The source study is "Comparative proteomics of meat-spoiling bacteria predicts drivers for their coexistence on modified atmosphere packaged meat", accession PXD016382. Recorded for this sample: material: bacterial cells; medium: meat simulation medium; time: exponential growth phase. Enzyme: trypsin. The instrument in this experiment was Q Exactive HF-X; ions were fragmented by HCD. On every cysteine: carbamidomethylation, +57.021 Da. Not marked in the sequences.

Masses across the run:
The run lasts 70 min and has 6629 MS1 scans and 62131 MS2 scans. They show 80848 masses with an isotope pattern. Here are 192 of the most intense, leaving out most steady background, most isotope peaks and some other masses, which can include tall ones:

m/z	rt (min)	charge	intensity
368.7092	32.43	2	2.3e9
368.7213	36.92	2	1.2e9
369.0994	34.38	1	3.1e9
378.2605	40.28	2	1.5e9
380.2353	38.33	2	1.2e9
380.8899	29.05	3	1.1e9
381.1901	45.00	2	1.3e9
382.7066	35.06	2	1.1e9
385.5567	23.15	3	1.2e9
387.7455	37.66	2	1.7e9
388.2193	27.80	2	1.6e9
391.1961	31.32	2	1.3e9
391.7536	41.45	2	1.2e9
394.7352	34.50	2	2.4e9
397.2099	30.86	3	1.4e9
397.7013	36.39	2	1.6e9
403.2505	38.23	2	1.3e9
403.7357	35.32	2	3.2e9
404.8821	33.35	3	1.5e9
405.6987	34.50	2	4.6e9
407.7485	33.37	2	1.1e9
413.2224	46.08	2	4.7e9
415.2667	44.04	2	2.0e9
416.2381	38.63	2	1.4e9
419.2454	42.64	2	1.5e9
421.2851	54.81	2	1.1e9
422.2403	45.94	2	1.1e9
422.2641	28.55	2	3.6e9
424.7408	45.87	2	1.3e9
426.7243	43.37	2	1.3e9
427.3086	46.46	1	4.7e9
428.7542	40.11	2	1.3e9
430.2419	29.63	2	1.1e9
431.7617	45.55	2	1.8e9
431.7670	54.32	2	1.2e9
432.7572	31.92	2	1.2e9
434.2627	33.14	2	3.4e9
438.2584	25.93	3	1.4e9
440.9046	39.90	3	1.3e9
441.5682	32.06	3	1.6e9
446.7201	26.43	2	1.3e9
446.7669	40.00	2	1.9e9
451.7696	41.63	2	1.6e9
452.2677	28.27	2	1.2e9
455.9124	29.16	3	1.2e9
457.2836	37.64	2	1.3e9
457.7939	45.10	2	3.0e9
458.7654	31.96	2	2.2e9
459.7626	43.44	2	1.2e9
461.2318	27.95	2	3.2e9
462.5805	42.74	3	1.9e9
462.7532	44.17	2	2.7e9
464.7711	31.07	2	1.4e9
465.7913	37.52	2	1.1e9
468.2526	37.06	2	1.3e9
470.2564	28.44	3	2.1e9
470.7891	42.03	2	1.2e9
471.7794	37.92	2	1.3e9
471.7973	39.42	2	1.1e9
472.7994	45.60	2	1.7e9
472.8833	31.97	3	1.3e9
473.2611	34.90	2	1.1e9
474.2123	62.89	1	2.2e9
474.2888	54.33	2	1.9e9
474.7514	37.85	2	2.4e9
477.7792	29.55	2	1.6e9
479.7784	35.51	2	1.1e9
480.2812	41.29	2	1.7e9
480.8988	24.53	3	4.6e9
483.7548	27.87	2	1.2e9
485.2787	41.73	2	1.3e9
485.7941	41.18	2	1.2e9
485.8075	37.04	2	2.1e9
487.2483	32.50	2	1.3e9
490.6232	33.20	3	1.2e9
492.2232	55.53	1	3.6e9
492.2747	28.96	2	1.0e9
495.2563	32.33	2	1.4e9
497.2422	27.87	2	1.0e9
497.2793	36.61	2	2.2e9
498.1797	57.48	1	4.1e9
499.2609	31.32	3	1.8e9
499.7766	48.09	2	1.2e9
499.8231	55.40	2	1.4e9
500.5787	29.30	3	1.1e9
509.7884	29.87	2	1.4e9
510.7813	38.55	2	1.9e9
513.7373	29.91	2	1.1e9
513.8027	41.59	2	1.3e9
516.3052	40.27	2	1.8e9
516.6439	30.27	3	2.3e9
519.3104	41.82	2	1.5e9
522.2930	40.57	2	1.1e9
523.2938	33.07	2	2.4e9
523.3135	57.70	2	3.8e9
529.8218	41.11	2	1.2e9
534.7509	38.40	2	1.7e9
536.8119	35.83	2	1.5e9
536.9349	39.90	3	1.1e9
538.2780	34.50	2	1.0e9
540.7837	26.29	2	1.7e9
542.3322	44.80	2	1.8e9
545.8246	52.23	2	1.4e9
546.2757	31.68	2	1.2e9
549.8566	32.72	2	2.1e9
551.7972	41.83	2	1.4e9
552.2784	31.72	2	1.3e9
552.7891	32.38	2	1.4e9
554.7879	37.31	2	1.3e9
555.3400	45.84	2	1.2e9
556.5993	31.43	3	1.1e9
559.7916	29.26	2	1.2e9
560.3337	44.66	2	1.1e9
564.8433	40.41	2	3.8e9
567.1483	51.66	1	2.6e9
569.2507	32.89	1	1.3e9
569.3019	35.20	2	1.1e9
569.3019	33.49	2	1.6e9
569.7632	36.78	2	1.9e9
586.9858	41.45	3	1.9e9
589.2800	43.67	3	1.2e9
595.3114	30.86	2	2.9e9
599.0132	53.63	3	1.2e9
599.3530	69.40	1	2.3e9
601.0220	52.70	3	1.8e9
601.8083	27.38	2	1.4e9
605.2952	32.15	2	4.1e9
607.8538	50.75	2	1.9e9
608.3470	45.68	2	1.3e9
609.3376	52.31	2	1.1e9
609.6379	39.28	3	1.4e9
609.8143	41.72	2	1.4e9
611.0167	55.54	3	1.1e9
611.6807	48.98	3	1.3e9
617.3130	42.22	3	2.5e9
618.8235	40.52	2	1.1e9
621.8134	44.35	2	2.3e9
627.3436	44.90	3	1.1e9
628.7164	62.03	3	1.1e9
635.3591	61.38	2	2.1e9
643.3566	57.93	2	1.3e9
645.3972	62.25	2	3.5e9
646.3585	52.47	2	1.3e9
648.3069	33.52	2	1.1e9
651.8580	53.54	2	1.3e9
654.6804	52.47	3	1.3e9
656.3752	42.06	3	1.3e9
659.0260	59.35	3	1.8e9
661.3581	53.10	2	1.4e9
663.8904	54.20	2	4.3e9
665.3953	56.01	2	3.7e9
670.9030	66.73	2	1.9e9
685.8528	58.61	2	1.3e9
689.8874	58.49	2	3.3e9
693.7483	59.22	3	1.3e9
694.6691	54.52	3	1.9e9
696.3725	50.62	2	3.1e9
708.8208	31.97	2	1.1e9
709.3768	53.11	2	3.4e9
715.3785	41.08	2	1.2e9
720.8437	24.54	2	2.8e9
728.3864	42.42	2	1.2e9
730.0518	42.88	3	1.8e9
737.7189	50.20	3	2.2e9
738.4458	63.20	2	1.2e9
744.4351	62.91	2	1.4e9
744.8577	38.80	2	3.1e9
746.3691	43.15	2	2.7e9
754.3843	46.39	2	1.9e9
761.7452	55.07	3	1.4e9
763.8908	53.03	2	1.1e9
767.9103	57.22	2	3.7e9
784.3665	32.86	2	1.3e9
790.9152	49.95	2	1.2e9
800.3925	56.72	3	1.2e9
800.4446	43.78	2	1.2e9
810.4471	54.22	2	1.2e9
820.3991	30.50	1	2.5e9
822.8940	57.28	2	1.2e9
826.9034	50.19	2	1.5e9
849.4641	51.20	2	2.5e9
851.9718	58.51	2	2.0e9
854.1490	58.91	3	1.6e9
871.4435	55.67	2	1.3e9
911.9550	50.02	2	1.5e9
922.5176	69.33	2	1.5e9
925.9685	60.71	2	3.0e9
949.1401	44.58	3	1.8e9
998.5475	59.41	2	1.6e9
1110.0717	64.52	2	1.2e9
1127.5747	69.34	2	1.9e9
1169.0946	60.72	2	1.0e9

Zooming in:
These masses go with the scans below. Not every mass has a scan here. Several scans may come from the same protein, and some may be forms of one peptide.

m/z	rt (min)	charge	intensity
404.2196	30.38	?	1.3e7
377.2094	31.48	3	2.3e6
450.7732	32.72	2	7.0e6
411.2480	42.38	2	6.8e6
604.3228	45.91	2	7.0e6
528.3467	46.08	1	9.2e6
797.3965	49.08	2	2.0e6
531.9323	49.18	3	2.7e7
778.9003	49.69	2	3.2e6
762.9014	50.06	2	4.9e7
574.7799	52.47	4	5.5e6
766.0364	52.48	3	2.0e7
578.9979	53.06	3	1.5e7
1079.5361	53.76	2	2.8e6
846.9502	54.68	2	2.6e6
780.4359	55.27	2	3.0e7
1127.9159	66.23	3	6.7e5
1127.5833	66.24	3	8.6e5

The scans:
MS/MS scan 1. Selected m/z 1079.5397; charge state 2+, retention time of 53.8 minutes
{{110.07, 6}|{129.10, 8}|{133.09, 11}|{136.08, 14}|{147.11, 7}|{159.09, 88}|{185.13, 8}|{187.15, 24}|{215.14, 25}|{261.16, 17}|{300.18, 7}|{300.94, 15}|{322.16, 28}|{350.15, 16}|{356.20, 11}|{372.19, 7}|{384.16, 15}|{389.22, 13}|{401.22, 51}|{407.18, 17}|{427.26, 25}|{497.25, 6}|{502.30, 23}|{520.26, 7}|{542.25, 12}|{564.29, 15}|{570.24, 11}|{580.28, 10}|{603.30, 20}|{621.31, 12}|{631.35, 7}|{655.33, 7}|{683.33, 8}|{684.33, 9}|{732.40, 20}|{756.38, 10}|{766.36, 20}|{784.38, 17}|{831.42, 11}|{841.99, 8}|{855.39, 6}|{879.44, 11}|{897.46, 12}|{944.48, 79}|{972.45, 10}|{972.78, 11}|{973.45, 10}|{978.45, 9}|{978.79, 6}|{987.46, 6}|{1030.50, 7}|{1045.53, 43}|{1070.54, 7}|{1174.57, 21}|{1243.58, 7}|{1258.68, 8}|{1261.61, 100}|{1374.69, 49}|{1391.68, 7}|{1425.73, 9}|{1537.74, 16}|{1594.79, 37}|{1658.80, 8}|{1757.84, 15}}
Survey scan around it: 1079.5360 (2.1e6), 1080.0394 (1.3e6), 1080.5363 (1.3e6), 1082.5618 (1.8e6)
Proposed sequence: TIWYGYISETPDTELQNK
Assignment confidence: high, 99%
Fragment assignments:
{{110.07, 6} = none|{129.10, 8} = y1-H2O|{133.09, 11} = none|{136.08, 14} = Imm-Y|{147.11, 7} = y1|{159.09, 88} = Imm-W|{185.13, 8} = none|{187.15, 24} = a2|{215.14, 25} = b2|{261.16, 17} = y2|{300.18, 7} = internal IW|{300.94, 15} = none|{322.16, 28} = internal WY-CO|{350.15, 16} = internal WY|{356.20, 11} = none|{372.19, 7} = y3-NH3|{384.16, 15} = internal YGY|{389.22, 13} = y3|{401.22, 51} = b3|{407.18, 17} = internal WYG|{427.26, 25} = none|{497.25, 6} = internal YGYI|{502.30, 23} = y4|{520.26, 7} = internal IWYG|{542.25, 12} = none|{564.29, 15} = b4|{570.24, 11} = internal WYGY|{580.28, 10} = none|{603.30, 20} = b5-H2O|{621.31, 12} = b5|{631.35, 7} = y5|{655.33, 7} = none|{683.33, 8} = none|{684.33, 9} = internal PDTELQ|{732.40, 20} = y6|{756.38, 10} = a6|{766.36, 20} = b6-H2O|{784.38, 17} = b6|{831.42, 11} = none|{841.99, 8} = none|{855.39, 6} = none|{879.44, 11} = none|{897.46, 12} = b7|{944.48, 79} = y8|{972.45, 10} = none|{972.78, 11} = none|{973.45, 10} = none|{978.45, 9} = none|{978.79, 6} = none|{987.46, 6} = none|{1030.50, 7} = none|{1045.53, 43} = y9|{1070.54, 7} = p-H2O++|{1174.57, 21} = y10|{1243.58, 7} = none|{1258.68, 8} = none|{1261.61, 100} = y11|{1374.69, 49} = y12|{1391.68, 7} = none|{1425.73, 9} = none|{1537.74, 16} = y13|{1594.79, 37} = y14|{1658.80, 8} = none|{1757.84, 15} = y15}

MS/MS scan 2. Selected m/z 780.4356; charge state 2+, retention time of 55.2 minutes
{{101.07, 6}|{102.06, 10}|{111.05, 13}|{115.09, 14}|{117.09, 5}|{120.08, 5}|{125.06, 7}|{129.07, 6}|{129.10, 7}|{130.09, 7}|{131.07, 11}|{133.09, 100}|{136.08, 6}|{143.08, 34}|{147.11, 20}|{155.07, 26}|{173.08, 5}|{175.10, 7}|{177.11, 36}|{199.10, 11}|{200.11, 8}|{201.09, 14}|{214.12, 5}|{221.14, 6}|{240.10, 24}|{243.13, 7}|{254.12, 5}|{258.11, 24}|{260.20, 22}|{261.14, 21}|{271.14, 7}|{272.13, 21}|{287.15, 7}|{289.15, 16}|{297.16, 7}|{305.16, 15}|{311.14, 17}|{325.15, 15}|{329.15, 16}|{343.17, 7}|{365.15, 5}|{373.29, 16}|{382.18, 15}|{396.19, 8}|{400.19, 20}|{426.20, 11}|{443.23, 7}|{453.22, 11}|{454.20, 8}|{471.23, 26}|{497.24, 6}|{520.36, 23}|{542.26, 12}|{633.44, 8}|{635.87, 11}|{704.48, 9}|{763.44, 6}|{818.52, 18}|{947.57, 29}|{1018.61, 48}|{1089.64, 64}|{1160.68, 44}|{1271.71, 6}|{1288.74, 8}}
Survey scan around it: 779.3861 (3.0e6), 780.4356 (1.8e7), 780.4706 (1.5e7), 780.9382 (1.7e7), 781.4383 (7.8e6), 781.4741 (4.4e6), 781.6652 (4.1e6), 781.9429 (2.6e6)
Proposed sequence: AAEQAAAENALFIIK
Assignment confidence: high, 99%
Fragment assignments:
{{101.07, 6} = Imm-Q|{102.06, 10} = Imm-E|{111.05, 13} = none|{115.09, 14} = a2|{117.09, 5} = none|{120.08, 5} = Imm-F|{125.06, 7} = none|{129.07, 6} = none|{129.10, 7} = y1-H2O|{130.09, 7} = y1-NH3|{131.07, 11} = none|{133.09, 100} = none|{136.08, 6} = none|{143.08, 34} = b2|{147.11, 20} = y1|{155.07, 26} = none|{173.08, 5} = none|{175.10, 7} = none|{177.11, 36} = none|{199.10, 11} = none|{200.11, 8} = internal QA|{201.09, 14} = internal AE|{214.12, 5} = internal AAA|{221.14, 6} = none|{240.10, 24} = internal EQ-H2O|{243.13, 7} = none|{254.12, 5} = b3-H2O|{258.11, 24} = internal EQ|{260.20, 22} = y2|{261.14, 21} = none|{271.14, 7} = internal QAA|{272.13, 21} = b3|{287.15, 7} = none|{289.15, 16} = none|{297.16, 7} = none|{305.16, 15} = none|{311.14, 17} = internal AEQ-H2O|{325.15, 15} = none|{329.15, 16} = internal AEQ|{343.17, 7} = internal AAAE|{365.15, 5} = none|{373.29, 16} = y3|{382.18, 15} = b4-H2O|{396.19, 8} = none|{400.19, 20} = b4|{426.20, 11} = none|{443.23, 7} = a5|{453.22, 11} = b5-H2O|{454.20, 8} = b5-NH3|{471.23, 26} = b5|{497.24, 6} = none|{520.36, 23} = y4|{542.26, 12} = b6|{633.44, 8} = y5|{635.87, 11} = y12-H2O++|{704.48, 9} = y6|{763.44, 6} = none|{818.52, 18} = y7|{947.57, 29} = y8|{1018.61, 48} = y9|{1089.64, 64} = y10|{1160.68, 44} = y11|{1271.71, 6} = y12-NH3|{1288.74, 8} = y12}

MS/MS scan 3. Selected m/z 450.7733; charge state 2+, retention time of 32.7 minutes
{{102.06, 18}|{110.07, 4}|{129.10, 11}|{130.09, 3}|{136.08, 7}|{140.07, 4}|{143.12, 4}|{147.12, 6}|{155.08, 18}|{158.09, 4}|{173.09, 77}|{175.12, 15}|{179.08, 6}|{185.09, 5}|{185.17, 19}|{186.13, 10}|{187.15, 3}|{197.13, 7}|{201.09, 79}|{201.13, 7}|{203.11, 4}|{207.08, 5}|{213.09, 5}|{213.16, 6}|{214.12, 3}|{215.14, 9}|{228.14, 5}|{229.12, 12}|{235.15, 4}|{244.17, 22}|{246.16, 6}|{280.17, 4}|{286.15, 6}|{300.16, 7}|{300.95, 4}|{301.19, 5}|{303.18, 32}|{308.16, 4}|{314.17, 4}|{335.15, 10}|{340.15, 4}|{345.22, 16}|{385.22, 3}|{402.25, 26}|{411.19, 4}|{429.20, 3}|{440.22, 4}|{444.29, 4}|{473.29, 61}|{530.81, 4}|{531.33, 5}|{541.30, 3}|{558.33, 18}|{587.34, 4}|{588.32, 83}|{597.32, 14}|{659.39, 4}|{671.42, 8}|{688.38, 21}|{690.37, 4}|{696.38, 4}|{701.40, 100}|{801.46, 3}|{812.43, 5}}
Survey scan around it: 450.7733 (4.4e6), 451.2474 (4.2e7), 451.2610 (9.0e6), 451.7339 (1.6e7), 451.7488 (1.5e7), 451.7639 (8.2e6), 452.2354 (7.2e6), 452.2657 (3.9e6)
Proposed sequence: VLTNNLAR
Assignment confidence: high, 99%
Fragment assignments:
{{102.06, 18} = none|{110.07, 4} = none|{129.10, 11} = none|{130.09, 3} = none|{136.08, 7} = none|{140.07, 4} = none|{143.12, 4} = none|{147.12, 6} = none|{155.08, 18} = none|{158.09, 4} = y1-NH3|{173.09, 77} = none|{175.12, 15} = y1|{179.08, 6} = none|{185.09, 5} = none|{185.17, 19} = a2|{186.13, 10} = none|{187.15, 3} = none|{197.13, 7} = none|{201.09, 79} = none|{201.13, 7} = none|{203.11, 4} = none|{207.08, 5} = none|{213.09, 5} = none|{213.16, 6} = b2|{214.12, 3} = none|{215.14, 9} = none|{228.14, 5} = none|{229.12, 12} = none|{235.15, 4} = none|{244.17, 22} = none|{246.16, 6} = y2|{280.17, 4} = none|{286.15, 6} = none|{300.16, 7} = none|{300.95, 4} = none|{301.19, 5} = none|{303.18, 32} = none|{308.16, 4} = none|{314.17, 4} = none|{335.15, 10} = none|{340.15, 4} = none|{345.22, 16} = none|{385.22, 3} = none|{402.25, 26} = none|{411.19, 4} = none|{429.20, 3} = none|{440.22, 4} = none|{444.29, 4} = none|{473.29, 61} = y4|{530.81, 4} = none|{531.33, 5} = none|{541.30, 3} = none|{558.33, 18} = none|{587.34, 4} = y5|{588.32, 83} = none|{597.32, 14} = none|{659.39, 4} = none|{671.42, 8} = none|{688.38, 21} = y6|{690.37, 4} = none|{696.38, 4} = none|{701.40, 100} = none|{801.46, 3} = y7|{812.43, 5} = none}

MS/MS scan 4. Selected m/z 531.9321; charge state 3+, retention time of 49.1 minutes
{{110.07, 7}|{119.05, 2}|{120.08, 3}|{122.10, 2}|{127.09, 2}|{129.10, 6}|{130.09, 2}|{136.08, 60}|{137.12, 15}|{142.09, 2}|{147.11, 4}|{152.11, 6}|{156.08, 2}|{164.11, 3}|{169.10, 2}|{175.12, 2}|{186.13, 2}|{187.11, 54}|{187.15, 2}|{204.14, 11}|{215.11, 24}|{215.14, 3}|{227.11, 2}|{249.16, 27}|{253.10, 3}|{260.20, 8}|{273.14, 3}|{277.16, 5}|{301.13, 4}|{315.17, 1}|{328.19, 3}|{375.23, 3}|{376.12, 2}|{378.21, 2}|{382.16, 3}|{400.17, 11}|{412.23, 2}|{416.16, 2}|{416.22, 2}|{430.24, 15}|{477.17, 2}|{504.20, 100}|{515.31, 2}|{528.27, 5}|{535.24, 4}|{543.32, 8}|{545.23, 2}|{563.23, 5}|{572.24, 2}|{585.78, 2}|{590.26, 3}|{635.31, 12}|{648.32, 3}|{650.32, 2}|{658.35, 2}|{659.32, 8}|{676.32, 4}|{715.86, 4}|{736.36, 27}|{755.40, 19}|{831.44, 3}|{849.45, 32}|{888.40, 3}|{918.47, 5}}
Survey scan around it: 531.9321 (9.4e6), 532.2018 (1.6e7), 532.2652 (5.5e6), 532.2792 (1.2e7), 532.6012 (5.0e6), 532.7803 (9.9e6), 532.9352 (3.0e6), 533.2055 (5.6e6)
Proposed sequence: YLFDHYPDLPEGK
Assignment confidence: high, 99%
Fragment assignments:
{{110.07, 7} = Imm-H|{119.05, 2} = none|{120.08, 3} = Imm-F|{122.10, 2} = none|{127.09, 2} = none|{129.10, 6} = y1-H2O|{130.09, 2} = y1-NH3|{136.08, 60} = Imm-Y|{137.12, 15} = none|{142.09, 2} = none|{147.11, 4} = y1|{152.11, 6} = none|{156.08, 2} = none|{164.11, 3} = none|{169.10, 2} = none|{175.12, 2} = none|{186.13, 2} = y2-H2O|{187.11, 54} = y2-NH3|{187.15, 2} = none|{204.14, 11} = y2|{215.11, 24} = none|{215.14, 3} = none|{227.11, 2} = internal PE|{249.16, 27} = a2|{253.10, 3} = internal DH|{260.20, 8} = none|{273.14, 3} = internal HY-CO|{277.16, 5} = b2|{301.13, 4} = internal HY|{315.17, 1} = y3-H2O|{328.19, 3} = none|{375.23, 3} = none|{376.12, 2} = none|{378.21, 2} = y7++|{382.16, 3} = none|{400.17, 11} = internal FDH|{412.23, 2} = y4-H2O|{416.16, 2} = internal DHY|{416.22, 2} = none|{430.24, 15} = y4|{477.17, 2} = none|{504.20, 100} = none|{515.31, 2} = none|{528.27, 5} = y9++|{535.24, 4} = none|{543.32, 8} = y5|{545.23, 2} = none|{563.23, 5} = internal FDHY|{572.24, 2} = none|{585.78, 2} = y10++|{590.26, 3} = none|{635.31, 12} = none|{648.32, 3} = a5|{650.32, 2} = y11-H2O++|{658.35, 2} = y6|{659.32, 8} = y11++|{676.32, 4} = b5|{715.86, 4} = y12++|{736.36, 27} = none|{755.40, 19} = y7|{831.44, 3} = none|{849.45, 32} = none|{888.40, 3} = none|{918.47, 5} = y8}

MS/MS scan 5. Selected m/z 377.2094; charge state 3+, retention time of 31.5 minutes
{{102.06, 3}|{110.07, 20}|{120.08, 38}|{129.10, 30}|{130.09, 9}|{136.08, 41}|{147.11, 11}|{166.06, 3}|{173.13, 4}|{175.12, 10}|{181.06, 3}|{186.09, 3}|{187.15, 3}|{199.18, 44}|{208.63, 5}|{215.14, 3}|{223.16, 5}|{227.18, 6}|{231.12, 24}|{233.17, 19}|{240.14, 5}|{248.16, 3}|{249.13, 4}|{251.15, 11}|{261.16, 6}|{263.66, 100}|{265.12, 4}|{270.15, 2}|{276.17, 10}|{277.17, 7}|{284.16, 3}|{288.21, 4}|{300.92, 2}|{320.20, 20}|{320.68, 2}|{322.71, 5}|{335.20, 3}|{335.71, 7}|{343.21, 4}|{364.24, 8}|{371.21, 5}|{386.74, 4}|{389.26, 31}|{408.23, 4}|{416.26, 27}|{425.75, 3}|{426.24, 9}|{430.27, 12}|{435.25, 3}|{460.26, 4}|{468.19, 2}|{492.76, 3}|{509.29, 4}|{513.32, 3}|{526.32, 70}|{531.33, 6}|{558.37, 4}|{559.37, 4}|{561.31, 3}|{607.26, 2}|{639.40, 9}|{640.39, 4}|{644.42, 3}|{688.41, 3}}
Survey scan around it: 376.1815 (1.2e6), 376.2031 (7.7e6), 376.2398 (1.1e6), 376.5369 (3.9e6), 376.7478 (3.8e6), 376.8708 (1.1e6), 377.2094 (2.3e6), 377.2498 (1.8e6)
Proposed sequence: LM(ox)LDQPQIR
Assignment confidence: low, 55%
Fragment assignments:
{{102.06, 3} = none|{110.07, 20} = none|{120.08, 38} = none|{129.10, 30} = none|{130.09, 9} = none|{136.08, 41} = none|{147.11, 11} = none|{166.06, 3} = none|{173.13, 4} = none|{175.12, 10} = y1|{181.06, 3} = none|{186.09, 3} = none|{187.15, 3} = none|{199.18, 44} = none|{208.63, 5} = y3++|{215.14, 3} = none|{223.16, 5} = none|{227.18, 6} = none|{231.12, 24} = none|{233.17, 19} = none|{240.14, 5} = none|{248.16, 3} = none|{249.13, 4} = none|{251.15, 11} = none|{261.16, 6} = none|{263.66, 100} = none|{265.12, 4} = none|{270.15, 2} = none|{276.17, 10} = none|{277.17, 7} = none|{284.16, 3} = none|{288.21, 4} = y2|{300.92, 2} = none|{320.20, 20} = none|{320.68, 2} = none|{322.71, 5} = none|{335.20, 3} = none|{335.71, 7} = none|{343.21, 4} = none|{364.24, 8} = none|{371.21, 5} = p-H2O+++|{386.74, 4} = none|{389.26, 31} = none|{408.23, 4} = none|{416.26, 27} = none|{425.75, 3} = none|{426.24, 9} = y7-H2O++|{430.27, 12} = none|{435.25, 3} = y7++|{460.26, 4} = none|{468.19, 2} = none|{492.76, 3} = none|{509.29, 4} = none|{513.32, 3} = y4|{526.32, 70} = none|{531.33, 6} = none|{558.37, 4} = none|{559.37, 4} = none|{561.31, 3} = none|{607.26, 2} = none|{639.40, 9} = none|{640.39, 4} = none|{644.42, 3} = none|{688.41, 3} = none}

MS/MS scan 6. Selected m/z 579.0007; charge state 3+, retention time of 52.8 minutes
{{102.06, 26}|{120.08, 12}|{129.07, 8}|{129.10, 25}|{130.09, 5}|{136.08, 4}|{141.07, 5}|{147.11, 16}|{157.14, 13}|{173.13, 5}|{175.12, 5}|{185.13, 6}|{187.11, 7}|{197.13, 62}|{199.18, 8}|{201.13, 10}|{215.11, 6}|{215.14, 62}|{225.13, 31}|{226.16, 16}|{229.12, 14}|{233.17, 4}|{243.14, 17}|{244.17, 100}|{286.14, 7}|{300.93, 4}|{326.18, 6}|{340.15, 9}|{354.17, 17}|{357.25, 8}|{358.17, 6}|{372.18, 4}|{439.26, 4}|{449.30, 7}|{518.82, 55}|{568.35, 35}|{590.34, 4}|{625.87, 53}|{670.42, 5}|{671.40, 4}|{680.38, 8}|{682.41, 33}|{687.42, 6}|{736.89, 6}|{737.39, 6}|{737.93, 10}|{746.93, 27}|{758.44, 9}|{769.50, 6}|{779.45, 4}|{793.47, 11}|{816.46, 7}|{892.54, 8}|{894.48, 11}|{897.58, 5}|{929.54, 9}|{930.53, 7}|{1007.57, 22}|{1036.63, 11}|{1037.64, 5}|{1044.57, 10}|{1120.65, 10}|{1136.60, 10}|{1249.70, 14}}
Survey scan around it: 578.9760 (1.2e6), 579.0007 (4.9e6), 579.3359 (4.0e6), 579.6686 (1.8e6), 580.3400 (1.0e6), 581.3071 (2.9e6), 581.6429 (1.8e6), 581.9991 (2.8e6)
Proposed sequence: ELEIDVPLRSPEIPK
Assignment confidence: high, 99%
Fragment assignments:
{{102.06, 26} = a1|{120.08, 12} = none|{129.07, 8} = none|{129.10, 25} = y1-H2O|{130.09, 5} = y1-NH3|{136.08, 4} = none|{141.07, 5} = none|{147.11, 16} = y1|{157.14, 13} = none|{173.13, 5} = none|{175.12, 5} = none|{185.13, 6} = none|{187.11, 7} = internal DV-CO|{197.13, 62} = internal VP|{199.18, 8} = none|{201.13, 10} = internal ID-CO|{215.11, 6} = internal DV|{215.14, 62} = a2|{225.13, 31} = b2-H2O|{226.16, 16} = y2-H2O|{229.12, 14} = internal ID|{233.17, 4} = none|{243.14, 17} = b2|{244.17, 100} = y2|{286.14, 7} = none|{300.93, 4} = none|{326.18, 6} = none|{340.15, 9} = internal EID-H2O|{354.17, 17} = b3-H2O|{357.25, 8} = y3|{358.17, 6} = internal EID|{372.18, 4} = b3|{439.26, 4} = none|{449.30, 7} = none|{518.82, 55} = y9++|{568.35, 35} = y10++|{590.34, 4} = none|{625.87, 53} = y11++|{670.42, 5} = none|{671.40, 4} = none|{680.38, 8} = internal PLRSPE|{682.41, 33} = y12++|{687.42, 6} = none|{736.89, 6} = none|{737.39, 6} = none|{737.93, 10} = y13-H2O++|{746.93, 27} = y13++|{758.44, 9} = none|{769.50, 6} = none|{779.45, 4} = none|{793.47, 11} = none|{816.46, 7} = none|{892.54, 8} = none|{894.48, 11} = none|{897.58, 5} = none|{929.54, 9} = none|{930.53, 7} = none|{1007.57, 22} = none|{1036.63, 11} = y9|{1037.64, 5} = none|{1044.57, 10} = none|{1120.65, 10} = none|{1136.60, 10} = none|{1249.70, 14} = b11}

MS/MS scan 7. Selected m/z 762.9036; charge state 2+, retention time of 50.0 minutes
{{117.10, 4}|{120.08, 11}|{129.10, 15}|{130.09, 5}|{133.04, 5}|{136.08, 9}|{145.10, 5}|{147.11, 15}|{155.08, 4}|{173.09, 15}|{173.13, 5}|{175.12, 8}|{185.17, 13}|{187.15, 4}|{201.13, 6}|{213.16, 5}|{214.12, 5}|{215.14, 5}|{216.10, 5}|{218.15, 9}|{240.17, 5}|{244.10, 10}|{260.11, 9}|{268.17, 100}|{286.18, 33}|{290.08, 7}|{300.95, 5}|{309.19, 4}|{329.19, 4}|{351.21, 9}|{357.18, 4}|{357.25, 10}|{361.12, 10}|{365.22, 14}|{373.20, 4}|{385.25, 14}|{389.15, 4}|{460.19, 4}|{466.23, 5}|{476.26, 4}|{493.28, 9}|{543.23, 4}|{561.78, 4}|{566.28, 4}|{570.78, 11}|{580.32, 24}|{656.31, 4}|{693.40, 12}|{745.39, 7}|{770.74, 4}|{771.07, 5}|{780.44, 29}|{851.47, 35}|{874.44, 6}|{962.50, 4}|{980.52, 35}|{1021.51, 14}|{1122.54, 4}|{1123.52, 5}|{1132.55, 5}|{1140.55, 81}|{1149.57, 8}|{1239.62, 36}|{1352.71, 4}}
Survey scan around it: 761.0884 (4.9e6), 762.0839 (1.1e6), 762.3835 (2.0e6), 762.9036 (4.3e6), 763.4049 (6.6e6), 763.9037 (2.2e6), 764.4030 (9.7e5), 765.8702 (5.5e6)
Proposed sequence: ATIVCEASLSQFAK
Assignment confidence: high, 99%
Fragment assignments:
{{117.10, 4} = none|{120.08, 11} = Imm-F|{129.10, 15} = y1-H2O|{130.09, 5} = y1-NH3|{133.04, 5} = Imm-C(cam)|{136.08, 9} = none|{145.10, 5} = a2|{147.11, 15} = y1|{155.08, 4} = b2-H2O|{173.09, 15} = b2|{173.13, 5} = none|{175.12, 8} = none|{185.17, 13} = internal IV-CO|{187.15, 4} = internal TI-CO|{201.13, 6} = y2-NH3|{213.16, 5} = internal IV|{214.12, 5} = none|{215.14, 5} = internal TI|{216.10, 5} = internal SQ|{218.15, 9} = y2|{240.17, 5} = none|{244.10, 10} = none|{260.11, 9} = internal VC|{268.17, 100} = b3-H2O|{286.18, 33} = b3|{290.08, 7} = internal CE|{300.95, 5} = none|{309.19, 4} = none|{329.19, 4} = internal LSQ|{351.21, 9} = none|{357.18, 4} = none|{357.25, 10} = a4|{361.12, 10} = internal CEA|{365.22, 14} = y3|{373.20, 4} = internal IVC|{385.25, 14} = b4|{389.15, 4} = internal VCE|{460.19, 4} = internal VCEA|{466.23, 5} = none|{476.26, 4} = y4-NH3|{493.28, 9} = y4|{543.23, 4} = none|{561.78, 4} = y10-H2O++|{566.28, 4} = none|{570.78, 11} = y10++|{580.32, 24} = y5|{656.31, 4} = b6-H2O|{693.40, 12} = y6|{745.39, 7} = none|{770.74, 4} = none|{771.07, 5} = none|{780.44, 29} = y7|{851.47, 35} = y8|{874.44, 6} = none|{962.50, 4} = y9-H2O|{980.52, 35} = y9|{1021.51, 14} = none|{1122.54, 4} = y10-H2O|{1123.52, 5} = y10-NH3|{1132.55, 5} = none|{1140.55, 81} = y10|{1149.57, 8} = none|{1239.62, 36} = y11|{1352.71, 4} = y12}

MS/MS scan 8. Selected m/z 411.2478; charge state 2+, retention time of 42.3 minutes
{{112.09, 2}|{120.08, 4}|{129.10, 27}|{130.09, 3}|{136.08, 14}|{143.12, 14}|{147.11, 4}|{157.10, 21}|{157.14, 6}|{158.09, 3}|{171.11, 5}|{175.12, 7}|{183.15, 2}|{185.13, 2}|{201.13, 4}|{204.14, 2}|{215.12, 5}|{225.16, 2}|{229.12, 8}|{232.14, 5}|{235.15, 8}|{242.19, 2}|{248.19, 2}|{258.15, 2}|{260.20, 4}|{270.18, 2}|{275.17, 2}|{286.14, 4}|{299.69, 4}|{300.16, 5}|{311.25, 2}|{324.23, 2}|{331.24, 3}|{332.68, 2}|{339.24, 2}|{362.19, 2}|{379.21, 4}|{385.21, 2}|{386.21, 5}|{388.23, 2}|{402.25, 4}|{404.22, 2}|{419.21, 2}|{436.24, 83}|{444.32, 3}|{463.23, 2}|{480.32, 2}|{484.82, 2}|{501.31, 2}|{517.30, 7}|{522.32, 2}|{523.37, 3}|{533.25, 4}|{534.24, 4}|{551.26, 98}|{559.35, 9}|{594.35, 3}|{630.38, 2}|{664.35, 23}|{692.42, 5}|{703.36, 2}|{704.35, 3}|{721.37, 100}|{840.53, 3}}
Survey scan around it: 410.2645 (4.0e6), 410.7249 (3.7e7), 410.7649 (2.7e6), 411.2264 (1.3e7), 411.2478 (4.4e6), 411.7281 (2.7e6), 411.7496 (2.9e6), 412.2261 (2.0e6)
Proposed sequence: VYDIALK
Assignment confidence: fairly high, 90%
Fragment assignments:
{{112.09, 2} = none|{120.08, 4} = none|{129.10, 27} = y1-H2O|{130.09, 3} = y1-NH3|{136.08, 14} = Imm-Y|{143.12, 14} = none|{147.11, 4} = y1|{157.10, 21} = none|{157.14, 6} = none|{158.09, 3} = none|{171.11, 5} = none|{175.12, 7} = none|{183.15, 2} = none|{185.13, 2} = none|{201.13, 4} = none|{204.14, 2} = none|{215.12, 5} = none|{225.16, 2} = none|{229.12, 8} = none|{232.14, 5} = none|{235.15, 8} = a2|{242.19, 2} = y2-H2O|{248.19, 2} = none|{258.15, 2} = none|{260.20, 4} = y2|{270.18, 2} = none|{275.17, 2} = none|{286.14, 4} = none|{299.69, 4} = none|{300.16, 5} = none|{311.25, 2} = none|{324.23, 2} = none|{331.24, 3} = y3|{332.68, 2} = none|{339.24, 2} = none|{362.19, 2} = none|{379.21, 4} = none|{385.21, 2} = none|{386.21, 5} = none|{388.23, 2} = none|{402.25, 4} = none|{404.22, 2} = none|{419.21, 2} = none|{436.24, 83} = none|{444.32, 3} = y4|{463.23, 2} = none|{480.32, 2} = none|{484.82, 2} = none|{501.31, 2} = none|{517.30, 7} = none|{522.32, 2} = none|{523.37, 3} = none|{533.25, 4} = none|{534.24, 4} = none|{551.26, 98} = none|{559.35, 9} = y5|{594.35, 3} = none|{630.38, 2} = none|{664.35, 23} = none|{692.42, 5} = none|{703.36, 2} = none|{704.35, 3} = none|{721.37, 100} = none|{840.53, 3} = none}

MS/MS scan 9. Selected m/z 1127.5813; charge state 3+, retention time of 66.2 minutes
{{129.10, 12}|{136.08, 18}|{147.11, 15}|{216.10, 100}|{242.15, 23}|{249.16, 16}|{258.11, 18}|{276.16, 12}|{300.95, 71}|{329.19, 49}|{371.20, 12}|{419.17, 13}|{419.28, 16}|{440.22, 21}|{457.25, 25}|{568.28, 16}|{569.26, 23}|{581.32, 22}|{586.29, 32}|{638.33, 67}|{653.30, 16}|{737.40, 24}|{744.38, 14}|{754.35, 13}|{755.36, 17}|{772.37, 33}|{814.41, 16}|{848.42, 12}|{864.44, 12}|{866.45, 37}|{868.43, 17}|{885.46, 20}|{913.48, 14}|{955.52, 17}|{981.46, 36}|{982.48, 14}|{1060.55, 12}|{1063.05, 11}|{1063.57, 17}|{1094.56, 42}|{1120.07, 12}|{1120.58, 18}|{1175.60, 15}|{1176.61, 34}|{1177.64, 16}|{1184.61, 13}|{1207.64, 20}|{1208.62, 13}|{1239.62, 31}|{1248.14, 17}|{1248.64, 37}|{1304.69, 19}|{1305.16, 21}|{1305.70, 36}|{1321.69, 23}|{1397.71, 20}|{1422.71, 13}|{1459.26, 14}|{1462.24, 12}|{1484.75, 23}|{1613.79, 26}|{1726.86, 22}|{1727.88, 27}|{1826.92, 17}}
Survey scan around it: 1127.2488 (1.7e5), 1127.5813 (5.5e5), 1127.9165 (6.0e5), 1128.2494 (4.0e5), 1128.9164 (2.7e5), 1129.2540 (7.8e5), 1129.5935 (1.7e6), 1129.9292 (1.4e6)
Proposed sequence: TNLQEWLQQNGEIVIEYNLLDEVGPAHEK with an M+1 precursor
Assignment confidence: high, 98%
Fragment assignments:
{{129.10, 12} = y1-H2O|{136.08, 18} = Imm-Y|{147.11, 15} = y1|{216.10, 100} = b2|{242.15, 23} = internal LQ|{249.16, 16} = none|{258.11, 18} = internal QE|{276.16, 12} = y2|{300.95, 71} = none|{329.19, 49} = b3|{371.20, 12} = internal LQE|{419.17, 13} = none|{419.28, 16} = none|{440.22, 21} = b4-NH3|{457.25, 25} = b4|{568.28, 16} = b5-H2O|{569.26, 23} = b5-NH3|{581.32, 22} = y5|{586.29, 32} = b5|{638.33, 67} = y6|{653.30, 16} = none|{737.40, 24} = y7|{744.38, 14} = a6|{754.35, 13} = b6-H2O|{755.36, 17} = b6-NH3|{772.37, 33} = b6|{814.41, 16} = none|{848.42, 12} = y8-H2O|{864.44, 12} = none|{866.45, 37} = y8|{868.43, 17} = b7-NH3|{885.46, 20} = b7|{913.48, 14} = y16++|{955.52, 17} = none|{981.46, 36} = y9|{982.48, 14} = none|{1060.55, 12} = none|{1063.05, 11} = y19++|{1063.57, 17} = none|{1094.56, 42} = y10|{1120.07, 12} = y20++|{1120.58, 18} = y20++ M+1|{1175.60, 15} = y21-NH3++|{1176.61, 34} = none|{1177.64, 16} = none|{1184.61, 13} = none|{1207.64, 20} = y11|{1208.62, 13} = none|{1239.62, 31} = y22-NH3++|{1248.14, 17} = y22++|{1248.64, 37} = y22++ M+1|{1304.69, 19} = y23++|{1305.16, 21} = none|{1305.70, 36} = none|{1321.69, 23} = y12|{1397.71, 20} = y24++|{1422.71, 13} = none|{1459.26, 14} = none|{1462.24, 12} = y25++|{1484.75, 23} = y13|{1613.79, 26} = y14|{1726.86, 22} = y15|{1727.88, 27} = none|{1826.92, 17} = none}

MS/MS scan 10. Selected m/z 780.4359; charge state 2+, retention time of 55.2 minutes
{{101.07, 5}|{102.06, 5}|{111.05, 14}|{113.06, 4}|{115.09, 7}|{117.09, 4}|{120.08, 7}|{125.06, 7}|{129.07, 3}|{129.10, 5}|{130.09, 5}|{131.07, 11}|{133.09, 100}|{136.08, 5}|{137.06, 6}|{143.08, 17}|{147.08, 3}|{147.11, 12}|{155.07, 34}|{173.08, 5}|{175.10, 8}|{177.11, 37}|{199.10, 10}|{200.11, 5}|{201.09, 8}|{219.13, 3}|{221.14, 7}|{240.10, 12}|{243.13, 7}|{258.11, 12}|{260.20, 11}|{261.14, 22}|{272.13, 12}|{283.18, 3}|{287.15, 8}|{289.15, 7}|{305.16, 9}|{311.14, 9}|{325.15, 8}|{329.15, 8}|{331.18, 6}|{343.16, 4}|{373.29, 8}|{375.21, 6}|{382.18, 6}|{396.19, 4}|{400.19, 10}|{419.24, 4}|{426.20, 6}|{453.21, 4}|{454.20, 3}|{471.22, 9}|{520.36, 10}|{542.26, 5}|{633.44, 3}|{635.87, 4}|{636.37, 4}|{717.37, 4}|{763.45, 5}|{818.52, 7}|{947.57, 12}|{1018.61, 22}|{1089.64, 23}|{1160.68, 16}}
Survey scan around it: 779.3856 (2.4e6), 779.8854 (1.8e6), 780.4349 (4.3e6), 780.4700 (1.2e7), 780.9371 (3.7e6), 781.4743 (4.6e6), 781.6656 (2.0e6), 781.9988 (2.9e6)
The same precursor as scan 2 and at about the same time. The peaks in common include that scan's y3, y4, y5, y7, y8, y9, y10 and y11.
Proposed sequence: AAEQAAAENALFIIK
Assignment confidence: high, 99%
Fragment assignments:
{{101.07, 5} = Imm-Q|{102.06, 5} = Imm-E|{111.05, 14} = none|{113.06, 4} = none|{115.09, 7} = a2|{117.09, 4} = none|{120.08, 7} = Imm-F|{125.06, 7} = none|{129.07, 3} = none|{129.10, 5} = y1-H2O|{130.09, 5} = y1-NH3|{131.07, 11} = none|{133.09, 100} = none|{136.08, 5} = none|{137.06, 6} = none|{143.08, 17} = b2|{147.08, 3} = none|{147.11, 12} = y1|{155.07, 34} = none|{173.08, 5} = none|{175.10, 8} = none|{177.11, 37} = none|{199.10, 10} = none|{200.11, 5} = none|{201.09, 8} = none|{219.13, 3} = none|{221.14, 7} = none|{240.10, 12} = none|{243.13, 7} = none|{258.11, 12} = none|{260.20, 11} = y2|{261.14, 22} = none|{272.13, 12} = b3|{283.18, 3} = none|{287.15, 8} = none|{289.15, 7} = none|{305.16, 9} = none|{311.14, 9} = internal AEQ-H2O|{325.15, 8} = none|{329.15, 8} = internal AEQ|{331.18, 6} = none|{343.16, 4} = internal AAAE|{373.29, 8} = y3|{375.21, 6} = none|{382.18, 6} = b4-H2O|{396.19, 4} = none|{400.19, 10} = b4|{419.24, 4} = none|{426.20, 6} = none|{453.21, 4} = b5-H2O|{454.20, 3} = b5-NH3|{471.22, 9} = b5|{520.36, 10} = y4|{542.26, 5} = b6|{633.44, 3} = y5|{635.87, 4} = y12-H2O++|{636.37, 4} = y12-H2O++ M+1|{717.37, 4} = none|{763.45, 5} = none|{818.52, 7} = y7|{947.57, 12} = y8|{1018.61, 22} = y9|{1089.64, 23} = y10|{1160.68, 16} = y11}

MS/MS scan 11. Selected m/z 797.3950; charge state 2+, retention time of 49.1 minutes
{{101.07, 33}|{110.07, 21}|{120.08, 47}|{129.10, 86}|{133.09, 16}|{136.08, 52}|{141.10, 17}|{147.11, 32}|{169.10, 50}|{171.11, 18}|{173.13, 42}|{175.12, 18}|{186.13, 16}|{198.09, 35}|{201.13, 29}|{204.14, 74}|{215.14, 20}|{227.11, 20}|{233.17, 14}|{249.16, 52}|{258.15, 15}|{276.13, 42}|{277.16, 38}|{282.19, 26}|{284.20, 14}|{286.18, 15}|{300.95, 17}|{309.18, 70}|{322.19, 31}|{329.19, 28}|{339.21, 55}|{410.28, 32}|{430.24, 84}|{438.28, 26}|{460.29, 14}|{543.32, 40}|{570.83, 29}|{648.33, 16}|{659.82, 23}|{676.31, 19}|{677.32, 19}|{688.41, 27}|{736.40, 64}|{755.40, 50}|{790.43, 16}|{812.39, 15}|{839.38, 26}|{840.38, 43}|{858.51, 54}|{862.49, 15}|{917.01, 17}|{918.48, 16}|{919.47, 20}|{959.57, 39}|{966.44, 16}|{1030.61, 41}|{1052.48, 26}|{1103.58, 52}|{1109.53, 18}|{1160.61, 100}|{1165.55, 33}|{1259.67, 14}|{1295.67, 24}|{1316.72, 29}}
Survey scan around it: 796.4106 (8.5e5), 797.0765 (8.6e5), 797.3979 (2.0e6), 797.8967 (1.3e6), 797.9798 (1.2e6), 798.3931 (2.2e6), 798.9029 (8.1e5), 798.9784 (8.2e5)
The same neutral mass as scan 4, in a different charge state and at about the same time. The peaks in common include that scan's b2, b5, y1, y2, y4, y5 and y7.
Proposed sequence: YLFDHYPDLPEGK
Assignment confidence: high, 99%
Fragment assignments:
{{101.07, 33} = none|{110.07, 21} = Imm-H|{120.08, 47} = Imm-F|{129.10, 86} = y1-H2O|{133.09, 16} = none|{136.08, 52} = Imm-Y|{141.10, 17} = none|{147.11, 32} = y1|{169.10, 50} = none|{171.11, 18} = none|{173.13, 42} = none|{175.12, 18} = none|{186.13, 16} = y2-H2O|{198.09, 35} = none|{201.13, 29} = none|{204.14, 74} = y2|{215.14, 20} = none|{227.11, 20} = none|{233.17, 14} = none|{249.16, 52} = a2|{258.15, 15} = none|{276.13, 42} = none|{277.16, 38} = b2|{282.19, 26} = none|{284.20, 14} = none|{286.18, 15} = none|{300.95, 17} = none|{309.18, 70} = none|{322.19, 31} = none|{329.19, 28} = none|{339.21, 55} = none|{410.28, 32} = none|{430.24, 84} = y4|{438.28, 26} = none|{460.29, 14} = none|{543.32, 40} = y5|{570.83, 29} = none|{648.33, 16} = a5|{659.82, 23} = none|{676.31, 19} = b5|{677.32, 19} = none|{688.41, 27} = none|{736.40, 64} = none|{755.40, 50} = y7|{790.43, 16} = none|{812.39, 15} = none|{839.38, 26} = b6|{840.38, 43} = none|{858.51, 54} = none|{862.49, 15} = none|{917.01, 17} = none|{918.48, 16} = none|{919.47, 20} = none|{959.57, 39} = none|{966.44, 16} = none|{1030.61, 41} = none|{1052.48, 26} = none|{1103.58, 52} = none|{1109.53, 18} = none|{1160.61, 100} = none|{1165.55, 33} = none|{1259.67, 14} = none|{1295.67, 24} = none|{1316.72, 29} = none}

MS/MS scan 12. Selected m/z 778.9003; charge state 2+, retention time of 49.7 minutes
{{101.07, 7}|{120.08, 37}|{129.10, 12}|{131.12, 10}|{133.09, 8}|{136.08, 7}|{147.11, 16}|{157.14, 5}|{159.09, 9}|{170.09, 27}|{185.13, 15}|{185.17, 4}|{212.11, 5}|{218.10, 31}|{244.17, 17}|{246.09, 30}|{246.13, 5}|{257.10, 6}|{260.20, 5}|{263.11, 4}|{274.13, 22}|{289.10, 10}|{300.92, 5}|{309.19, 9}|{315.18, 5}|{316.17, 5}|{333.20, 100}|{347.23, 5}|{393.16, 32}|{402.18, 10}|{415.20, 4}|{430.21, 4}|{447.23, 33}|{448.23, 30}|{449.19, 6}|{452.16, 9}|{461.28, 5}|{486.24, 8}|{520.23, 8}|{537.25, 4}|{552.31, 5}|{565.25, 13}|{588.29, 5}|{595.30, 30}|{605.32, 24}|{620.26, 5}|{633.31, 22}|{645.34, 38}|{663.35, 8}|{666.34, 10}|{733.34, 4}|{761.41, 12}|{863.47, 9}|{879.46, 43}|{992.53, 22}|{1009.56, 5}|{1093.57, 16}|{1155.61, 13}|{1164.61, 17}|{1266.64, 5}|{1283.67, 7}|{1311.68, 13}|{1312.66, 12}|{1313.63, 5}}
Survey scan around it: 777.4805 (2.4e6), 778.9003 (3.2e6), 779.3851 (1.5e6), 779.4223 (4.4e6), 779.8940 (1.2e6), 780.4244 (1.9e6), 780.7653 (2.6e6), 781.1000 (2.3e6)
Proposed sequence: ICQYLPTEYELK
Assignment confidence: high, 99%
Fragment assignments:
{{101.07, 7} = Imm-Q|{120.08, 37} = none|{129.10, 12} = y1-H2O|{131.12, 10} = none|{133.09, 8} = none|{136.08, 7} = Imm-Y|{147.11, 16} = y1|{157.14, 5} = none|{159.09, 9} = none|{170.09, 27} = none|{185.13, 15} = none|{185.17, 4} = none|{212.11, 5} = none|{218.10, 31} = none|{244.17, 17} = none|{246.09, 30} = none|{246.13, 5} = a2|{257.10, 6} = none|{260.20, 5} = y2|{263.11, 4} = none|{274.13, 22} = b2|{289.10, 10} = none|{300.92, 5} = none|{309.19, 9} = none|{315.18, 5} = none|{316.17, 5} = none|{333.20, 100} = none|{347.23, 5} = none|{393.16, 32} = none|{402.18, 10} = b3|{415.20, 4} = none|{430.21, 4} = none|{447.23, 33} = none|{448.23, 30} = none|{449.19, 6} = none|{452.16, 9} = internal CQY|{461.28, 5} = none|{486.24, 8} = none|{520.23, 8} = none|{537.25, 4} = a4|{552.31, 5} = y4|{565.25, 13} = b4|{588.29, 5} = none|{595.30, 30} = none|{605.32, 24} = none|{620.26, 5} = internal PTEYE|{633.31, 22} = none|{645.34, 38} = none|{663.35, 8} = none|{666.34, 10} = none|{733.34, 4} = internal PTEYEL|{761.41, 12} = none|{863.47, 9} = none|{879.46, 43} = y7|{992.53, 22} = y8|{1009.56, 5} = none|{1093.57, 16} = none|{1155.61, 13} = y9|{1164.61, 17} = none|{1266.64, 5} = y10-NH3|{1283.67, 7} = y10|{1311.68, 13} = none|{1312.66, 12} = none|{1313.63, 5} = none}

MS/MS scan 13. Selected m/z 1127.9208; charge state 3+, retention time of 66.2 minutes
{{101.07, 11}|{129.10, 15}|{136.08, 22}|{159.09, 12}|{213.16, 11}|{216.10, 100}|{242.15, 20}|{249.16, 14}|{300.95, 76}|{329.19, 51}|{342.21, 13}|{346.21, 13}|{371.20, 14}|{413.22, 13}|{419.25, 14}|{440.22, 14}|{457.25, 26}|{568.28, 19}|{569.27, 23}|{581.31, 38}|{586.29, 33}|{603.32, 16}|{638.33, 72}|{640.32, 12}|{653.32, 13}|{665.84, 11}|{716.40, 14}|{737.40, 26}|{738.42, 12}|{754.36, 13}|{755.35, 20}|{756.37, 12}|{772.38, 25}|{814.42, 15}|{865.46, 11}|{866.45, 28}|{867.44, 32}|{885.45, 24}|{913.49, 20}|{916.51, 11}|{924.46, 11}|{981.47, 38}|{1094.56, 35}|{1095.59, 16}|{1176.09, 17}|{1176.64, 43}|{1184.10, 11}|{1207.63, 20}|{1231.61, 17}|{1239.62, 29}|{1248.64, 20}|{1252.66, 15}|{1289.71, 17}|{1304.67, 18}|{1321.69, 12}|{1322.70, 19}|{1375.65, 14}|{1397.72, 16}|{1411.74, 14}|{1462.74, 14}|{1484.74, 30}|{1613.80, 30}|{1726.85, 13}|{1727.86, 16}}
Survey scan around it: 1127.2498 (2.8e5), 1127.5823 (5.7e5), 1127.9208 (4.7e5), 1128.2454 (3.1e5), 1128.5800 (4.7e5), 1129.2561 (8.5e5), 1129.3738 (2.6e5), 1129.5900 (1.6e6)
Proposed sequence: TNLQEWLQQNGEIVIEYNLLDEVGPAHEK with an M+2 precursor
Assignment confidence: fairly high, 95%
Fragment assignments:
{{101.07, 11} = Imm-Q|{129.10, 15} = y1-H2O|{136.08, 22} = Imm-Y|{159.09, 12} = Imm-W|{213.16, 11} = internal IV|{216.10, 100} = b2|{242.15, 20} = internal LQ|{249.16, 14} = none|{300.95, 76} = none|{329.19, 51} = b3|{342.21, 13} = internal EIV|{346.21, 13} = none|{371.20, 14} = internal LQE|{413.22, 13} = y3|{419.25, 14} = none|{440.22, 14} = b4-NH3|{457.25, 26} = b4|{568.28, 19} = b5-H2O|{569.27, 23} = b5-NH3|{581.31, 38} = y5|{586.29, 33} = b5|{603.32, 16} = none|{638.33, 72} = y6|{640.32, 12} = none|{653.32, 13} = none|{665.84, 11} = none|{716.40, 14} = none|{737.40, 26} = y7|{738.42, 12} = none|{754.36, 13} = b6-H2O|{755.35, 20} = b6-NH3|{756.37, 12} = none|{772.38, 25} = b6|{814.42, 15} = none|{865.46, 11} = none|{866.45, 28} = y8|{867.44, 32} = b7-H2O|{885.45, 24} = b7|{913.49, 20} = y16++|{916.51, 11} = none|{924.46, 11} = none|{981.47, 38} = y9|{1094.56, 35} = y10|{1095.59, 16} = none|{1176.09, 17} = none|{1176.64, 43} = none|{1184.10, 11} = y21++|{1207.63, 20} = y11|{1231.61, 17} = none|{1239.62, 29} = y22-NH3++|{1248.64, 20} = none|{1252.66, 15} = none|{1289.71, 17} = none|{1304.67, 18} = y23++|{1321.69, 12} = y12|{1322.70, 19} = y12 M+1|{1375.65, 14} = none|{1397.72, 16} = y24++|{1411.74, 14} = none|{1462.74, 14} = none|{1484.74, 30} = y13|{1613.80, 30} = y14|{1726.85, 13} = y15|{1727.86, 16} = y15 M+1}

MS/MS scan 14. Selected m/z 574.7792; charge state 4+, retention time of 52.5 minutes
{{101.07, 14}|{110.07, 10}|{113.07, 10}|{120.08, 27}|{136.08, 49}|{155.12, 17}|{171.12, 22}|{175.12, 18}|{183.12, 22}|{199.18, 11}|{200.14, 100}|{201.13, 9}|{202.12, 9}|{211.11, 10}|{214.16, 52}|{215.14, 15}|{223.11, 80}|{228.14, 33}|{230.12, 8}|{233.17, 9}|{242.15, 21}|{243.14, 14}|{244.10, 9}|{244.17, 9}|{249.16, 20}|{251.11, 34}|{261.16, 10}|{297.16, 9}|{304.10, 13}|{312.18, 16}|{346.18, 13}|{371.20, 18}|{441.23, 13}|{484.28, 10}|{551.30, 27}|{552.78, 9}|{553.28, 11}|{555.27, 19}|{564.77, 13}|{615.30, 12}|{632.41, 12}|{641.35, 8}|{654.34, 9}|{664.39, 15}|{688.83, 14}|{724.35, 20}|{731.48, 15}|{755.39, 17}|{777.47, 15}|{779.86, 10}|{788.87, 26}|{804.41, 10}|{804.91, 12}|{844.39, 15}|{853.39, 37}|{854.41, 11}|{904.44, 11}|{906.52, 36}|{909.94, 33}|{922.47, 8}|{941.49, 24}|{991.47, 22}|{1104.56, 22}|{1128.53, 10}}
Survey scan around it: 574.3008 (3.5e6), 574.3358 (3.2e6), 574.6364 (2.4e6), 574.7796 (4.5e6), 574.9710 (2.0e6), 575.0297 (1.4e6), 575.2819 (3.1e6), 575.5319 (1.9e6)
Proposed sequence: NLSYLEEAFTHSSYVNEHR
Assignment confidence: high, 99%
Fragment assignments:
{{101.07, 14} = none|{110.07, 10} = Imm-H|{113.07, 10} = none|{120.08, 27} = Imm-F|{136.08, 49} = Imm-Y|{155.12, 17} = none|{171.12, 22} = none|{175.12, 18} = y1|{183.12, 22} = internal LS-H2O|{199.18, 11} = none|{200.14, 100} = a2|{201.13, 9} = internal LS|{202.12, 9} = none|{211.11, 10} = b2-NH3|{214.16, 52} = none|{215.14, 15} = internal LE-CO|{223.11, 80} = internal SY-CO|{228.14, 33} = b2|{230.12, 8} = none|{233.17, 9} = none|{242.15, 21} = none|{243.14, 14} = internal LE|{244.10, 9} = internal NE|{244.17, 9} = none|{249.16, 20} = none|{251.11, 34} = internal SY|{261.16, 10} = none|{297.16, 9} = b3-H2O|{304.10, 13} = none|{312.18, 16} = y2|{346.18, 13} = none|{371.20, 18} = none|{441.23, 13} = y3|{484.28, 10} = none|{551.30, 27} = none|{552.78, 9} = none|{553.28, 11} = none|{555.27, 19} = y4|{564.77, 13} = y9++|{615.30, 12} = y10++|{632.41, 12} = none|{641.35, 8} = none|{654.34, 9} = y5|{664.39, 15} = none|{688.83, 14} = y11++|{724.35, 20} = y12++|{731.48, 15} = none|{755.39, 17} = none|{777.47, 15} = none|{779.86, 10} = y13-H2O++|{788.87, 26} = y13++|{804.41, 10} = none|{804.91, 12} = none|{844.39, 15} = y14-H2O++|{853.39, 37} = y14++|{854.41, 11} = none|{904.44, 11} = y7|{906.52, 36} = none|{909.94, 33} = y15++|{922.47, 8} = none|{941.49, 24} = none|{991.47, 22} = y8|{1104.56, 22} = none|{1128.53, 10} = y9}
Probable co-eluting peptide: IGADFLYSVNSLHER, charge 3, m/z 574.30; its peaks: b2 171.12, b3 242.15, y5 641.35, y6 755.39, y8 941.49, y9 1104.56

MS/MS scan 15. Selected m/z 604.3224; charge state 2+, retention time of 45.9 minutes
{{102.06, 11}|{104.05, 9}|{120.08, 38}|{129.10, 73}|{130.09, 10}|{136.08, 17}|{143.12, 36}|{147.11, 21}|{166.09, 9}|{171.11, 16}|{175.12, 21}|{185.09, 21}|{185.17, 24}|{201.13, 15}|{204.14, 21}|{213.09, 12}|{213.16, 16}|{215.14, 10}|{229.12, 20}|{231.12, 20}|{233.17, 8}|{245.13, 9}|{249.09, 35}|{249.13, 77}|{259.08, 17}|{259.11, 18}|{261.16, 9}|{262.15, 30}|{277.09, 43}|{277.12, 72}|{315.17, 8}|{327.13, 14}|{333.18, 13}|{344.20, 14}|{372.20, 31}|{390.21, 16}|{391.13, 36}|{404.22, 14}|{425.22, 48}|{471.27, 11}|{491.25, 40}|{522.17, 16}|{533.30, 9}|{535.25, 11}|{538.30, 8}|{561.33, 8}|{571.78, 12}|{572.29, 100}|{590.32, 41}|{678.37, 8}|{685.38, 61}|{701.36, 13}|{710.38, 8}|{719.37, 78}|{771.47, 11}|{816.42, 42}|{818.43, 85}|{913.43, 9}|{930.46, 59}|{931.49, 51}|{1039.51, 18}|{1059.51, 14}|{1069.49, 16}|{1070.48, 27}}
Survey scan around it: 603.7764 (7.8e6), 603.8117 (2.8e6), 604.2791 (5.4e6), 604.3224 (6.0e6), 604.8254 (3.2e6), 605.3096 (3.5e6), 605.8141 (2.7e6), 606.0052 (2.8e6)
Proposed sequence: EFIVEVSAEGK
Assignment confidence: high, 99%
Fragment assignments:
{{102.06, 11} = a1|{104.05, 9} = none|{120.08, 38} = Imm-F|{129.10, 73} = y1-H2O|{130.09, 10} = y1-NH3|{136.08, 17} = none|{143.12, 36} = none|{147.11, 21} = y1|{166.09, 9} = none|{171.11, 16} = none|{175.12, 21} = none|{185.09, 21} = none|{185.17, 24} = none|{201.13, 15} = none|{204.14, 21} = y2|{213.09, 12} = none|{213.16, 16} = none|{215.14, 10} = none|{229.12, 20} = none|{231.12, 20} = none|{233.17, 8} = none|{245.13, 9} = none|{249.09, 35} = none|{249.13, 77} = a2|{259.08, 17} = none|{259.11, 18} = b2-H2O|{261.16, 9} = none|{262.15, 30} = none|{277.09, 43} = none|{277.12, 72} = b2|{315.17, 8} = y3-H2O|{327.13, 14} = none|{333.18, 13} = y3|{344.20, 14} = none|{372.20, 31} = b3-H2O|{390.21, 16} = b3|{391.13, 36} = none|{404.22, 14} = y4|{425.22, 48} = none|{471.27, 11} = b4-H2O|{491.25, 40} = y5|{522.17, 16} = none|{533.30, 9} = none|{535.25, 11} = none|{538.30, 8} = none|{561.33, 8} = none|{571.78, 12} = none|{572.29, 100} = none|{590.32, 41} = y6|{678.37, 8} = none|{685.38, 61} = none|{701.36, 13} = y7-H2O|{710.38, 8} = none|{719.37, 78} = y7|{771.47, 11} = none|{816.42, 42} = none|{818.43, 85} = y8|{913.43, 9} = none|{930.46, 59} = none|{931.49, 51} = none|{1039.51, 18} = none|{1059.51, 14} = none|{1069.49, 16} = none|{1070.48, 27} = none}
Probable co-eluting peptide: M(ox)ENMLFYSR, charge 2, m/z 603.78; its peaks: y1 175.12, y2 262.15, b2 277.09, b3 391.13, y3 425.22, b4 522.17, y4 572.29, y5 685.38, y6 816.42, y7 930.46, y8 1059.51

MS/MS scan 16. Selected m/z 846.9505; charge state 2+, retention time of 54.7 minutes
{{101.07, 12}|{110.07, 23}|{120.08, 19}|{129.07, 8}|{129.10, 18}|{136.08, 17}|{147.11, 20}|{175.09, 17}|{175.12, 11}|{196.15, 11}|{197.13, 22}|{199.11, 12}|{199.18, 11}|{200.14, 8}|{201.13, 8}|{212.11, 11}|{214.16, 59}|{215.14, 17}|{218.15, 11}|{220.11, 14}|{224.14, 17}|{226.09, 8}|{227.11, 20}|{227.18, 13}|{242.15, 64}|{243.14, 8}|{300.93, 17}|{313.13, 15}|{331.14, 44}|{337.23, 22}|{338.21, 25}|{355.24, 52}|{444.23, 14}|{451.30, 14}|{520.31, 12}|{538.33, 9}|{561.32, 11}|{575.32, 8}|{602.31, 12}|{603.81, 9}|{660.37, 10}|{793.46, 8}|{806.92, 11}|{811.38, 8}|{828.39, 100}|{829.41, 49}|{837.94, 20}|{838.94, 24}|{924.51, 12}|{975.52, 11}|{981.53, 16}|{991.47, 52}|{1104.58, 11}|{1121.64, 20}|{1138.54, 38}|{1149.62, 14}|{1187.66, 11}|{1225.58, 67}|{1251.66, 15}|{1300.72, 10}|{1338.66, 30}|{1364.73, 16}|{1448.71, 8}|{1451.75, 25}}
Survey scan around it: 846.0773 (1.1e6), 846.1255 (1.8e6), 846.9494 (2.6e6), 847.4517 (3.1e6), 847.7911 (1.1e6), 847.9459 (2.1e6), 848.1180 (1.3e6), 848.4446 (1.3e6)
Proposed sequence: QILLSFYPENQNAR
Assignment confidence: high, 99%
Fragment assignments:
{{101.07, 12} = a1|{110.07, 23} = none|{120.08, 19} = Imm-F|{129.07, 8} = none|{129.10, 18} = none|{136.08, 17} = Imm-Y|{147.11, 20} = none|{175.09, 17} = none|{175.12, 11} = y1|{196.15, 11} = none|{197.13, 22} = none|{199.11, 12} = internal PE-CO|{199.18, 11} = internal IL-CO|{200.14, 8} = none|{201.13, 8} = internal LS|{212.11, 11} = none|{214.16, 59} = a2|{215.14, 17} = none|{218.15, 11} = none|{220.11, 14} = none|{224.14, 17} = b2-H2O|{226.09, 8} = none|{227.11, 20} = internal PE|{227.18, 13} = internal IL|{242.15, 64} = b2|{243.14, 8} = none|{300.93, 17} = none|{313.13, 15} = none|{331.14, 44} = none|{337.23, 22} = b3-H2O|{338.21, 25} = b3-NH3|{355.24, 52} = b3|{444.23, 14} = none|{451.30, 14} = b4-NH3|{520.31, 12} = none|{538.33, 9} = b5-NH3|{561.32, 11} = none|{575.32, 8} = none|{602.31, 12} = y5|{603.81, 9} = none|{660.37, 10} = none|{793.46, 8} = none|{806.92, 11} = none|{811.38, 8} = y7-NH3|{828.39, 100} = none|{829.41, 49} = none|{837.94, 20} = p-H2O++|{838.94, 24} = none|{924.51, 12} = none|{975.52, 11} = none|{981.53, 16} = none|{991.47, 52} = y8|{1104.58, 11} = none|{1121.64, 20} = none|{1138.54, 38} = y9|{1149.62, 14} = none|{1187.66, 11} = none|{1225.58, 67} = y10|{1251.66, 15} = none|{1300.72, 10} = none|{1338.66, 30} = y11|{1364.73, 16} = none|{1448.71, 8} = none|{1451.75, 25} = y12}

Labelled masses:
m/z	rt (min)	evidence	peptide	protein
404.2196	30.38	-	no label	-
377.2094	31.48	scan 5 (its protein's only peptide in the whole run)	LM(ox)LDQPQIR (uncertain)	Alpha/beta hydrolase (A0A1D2LP73), if the peptide is right (rests on one peptide)
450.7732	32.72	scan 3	VLTNNLAR	ftsL
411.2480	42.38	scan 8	VYDIALK	ftsL
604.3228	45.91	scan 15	EFIVEVSAEGK	rnc
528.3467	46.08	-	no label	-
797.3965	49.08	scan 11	YLFDHYPDLPEGK	rnc
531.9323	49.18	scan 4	YLFDHYPDLPEGK	rnc
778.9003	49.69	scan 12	ICQYLPTEYELK	GNAT family N-acetyltransferase (A0AAW9JRJ6)
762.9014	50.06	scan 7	ATIVCEASLSQFAK	rnc
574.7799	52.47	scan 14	NLSYLEEAFTHSSYVNEHR	rnc
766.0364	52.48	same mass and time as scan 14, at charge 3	NLSYLEEAFTHSSYVNEHR	rnc
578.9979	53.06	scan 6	ELEIDVPLRSPEIPK	ftsL
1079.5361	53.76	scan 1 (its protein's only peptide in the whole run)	TIWYGYISETPDTELQNK	Uncharacterized protein (A0AAW9JQP5) (rests on one peptide)
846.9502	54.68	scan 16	QILLSFYPENQNAR	GNAT family N-acetyltransferase (A0AAW9JRJ6)
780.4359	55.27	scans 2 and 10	AAEQAAAENALFIIK	rnc
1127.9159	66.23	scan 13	TNLQEWLQQNGEIVIEYNLLDEVGPAHEK with an M+2 precursor	rnc
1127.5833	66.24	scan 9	TNLQEWLQQNGEIVIEYNLLDEVGPAHEK with an M+1 precursor	rnc

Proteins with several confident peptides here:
- Scans 2, 4, 7, 9, 10, 11, 13, 14 and 15: 6 peptides of Ribonuclease 3 (rnc, A0AAW9KB63). These scans cover residues 19-37, 62-74, 80-93, 164-203 and 215-229 of its 231 residues.
- Scans 3, 6 and 8: 3 peptides of Cell division protein FtsL (ftsL, A0AAW9JUA3). These scans cover residues 2-24 and 104-110 of its 125 residues.
- Scans 12 and 16: 2 peptides of GNAT family N-acetyltransferase (RAK27_05695, A0AAW9JRJ6). These scans cover residues 97-122 of its 150 residues.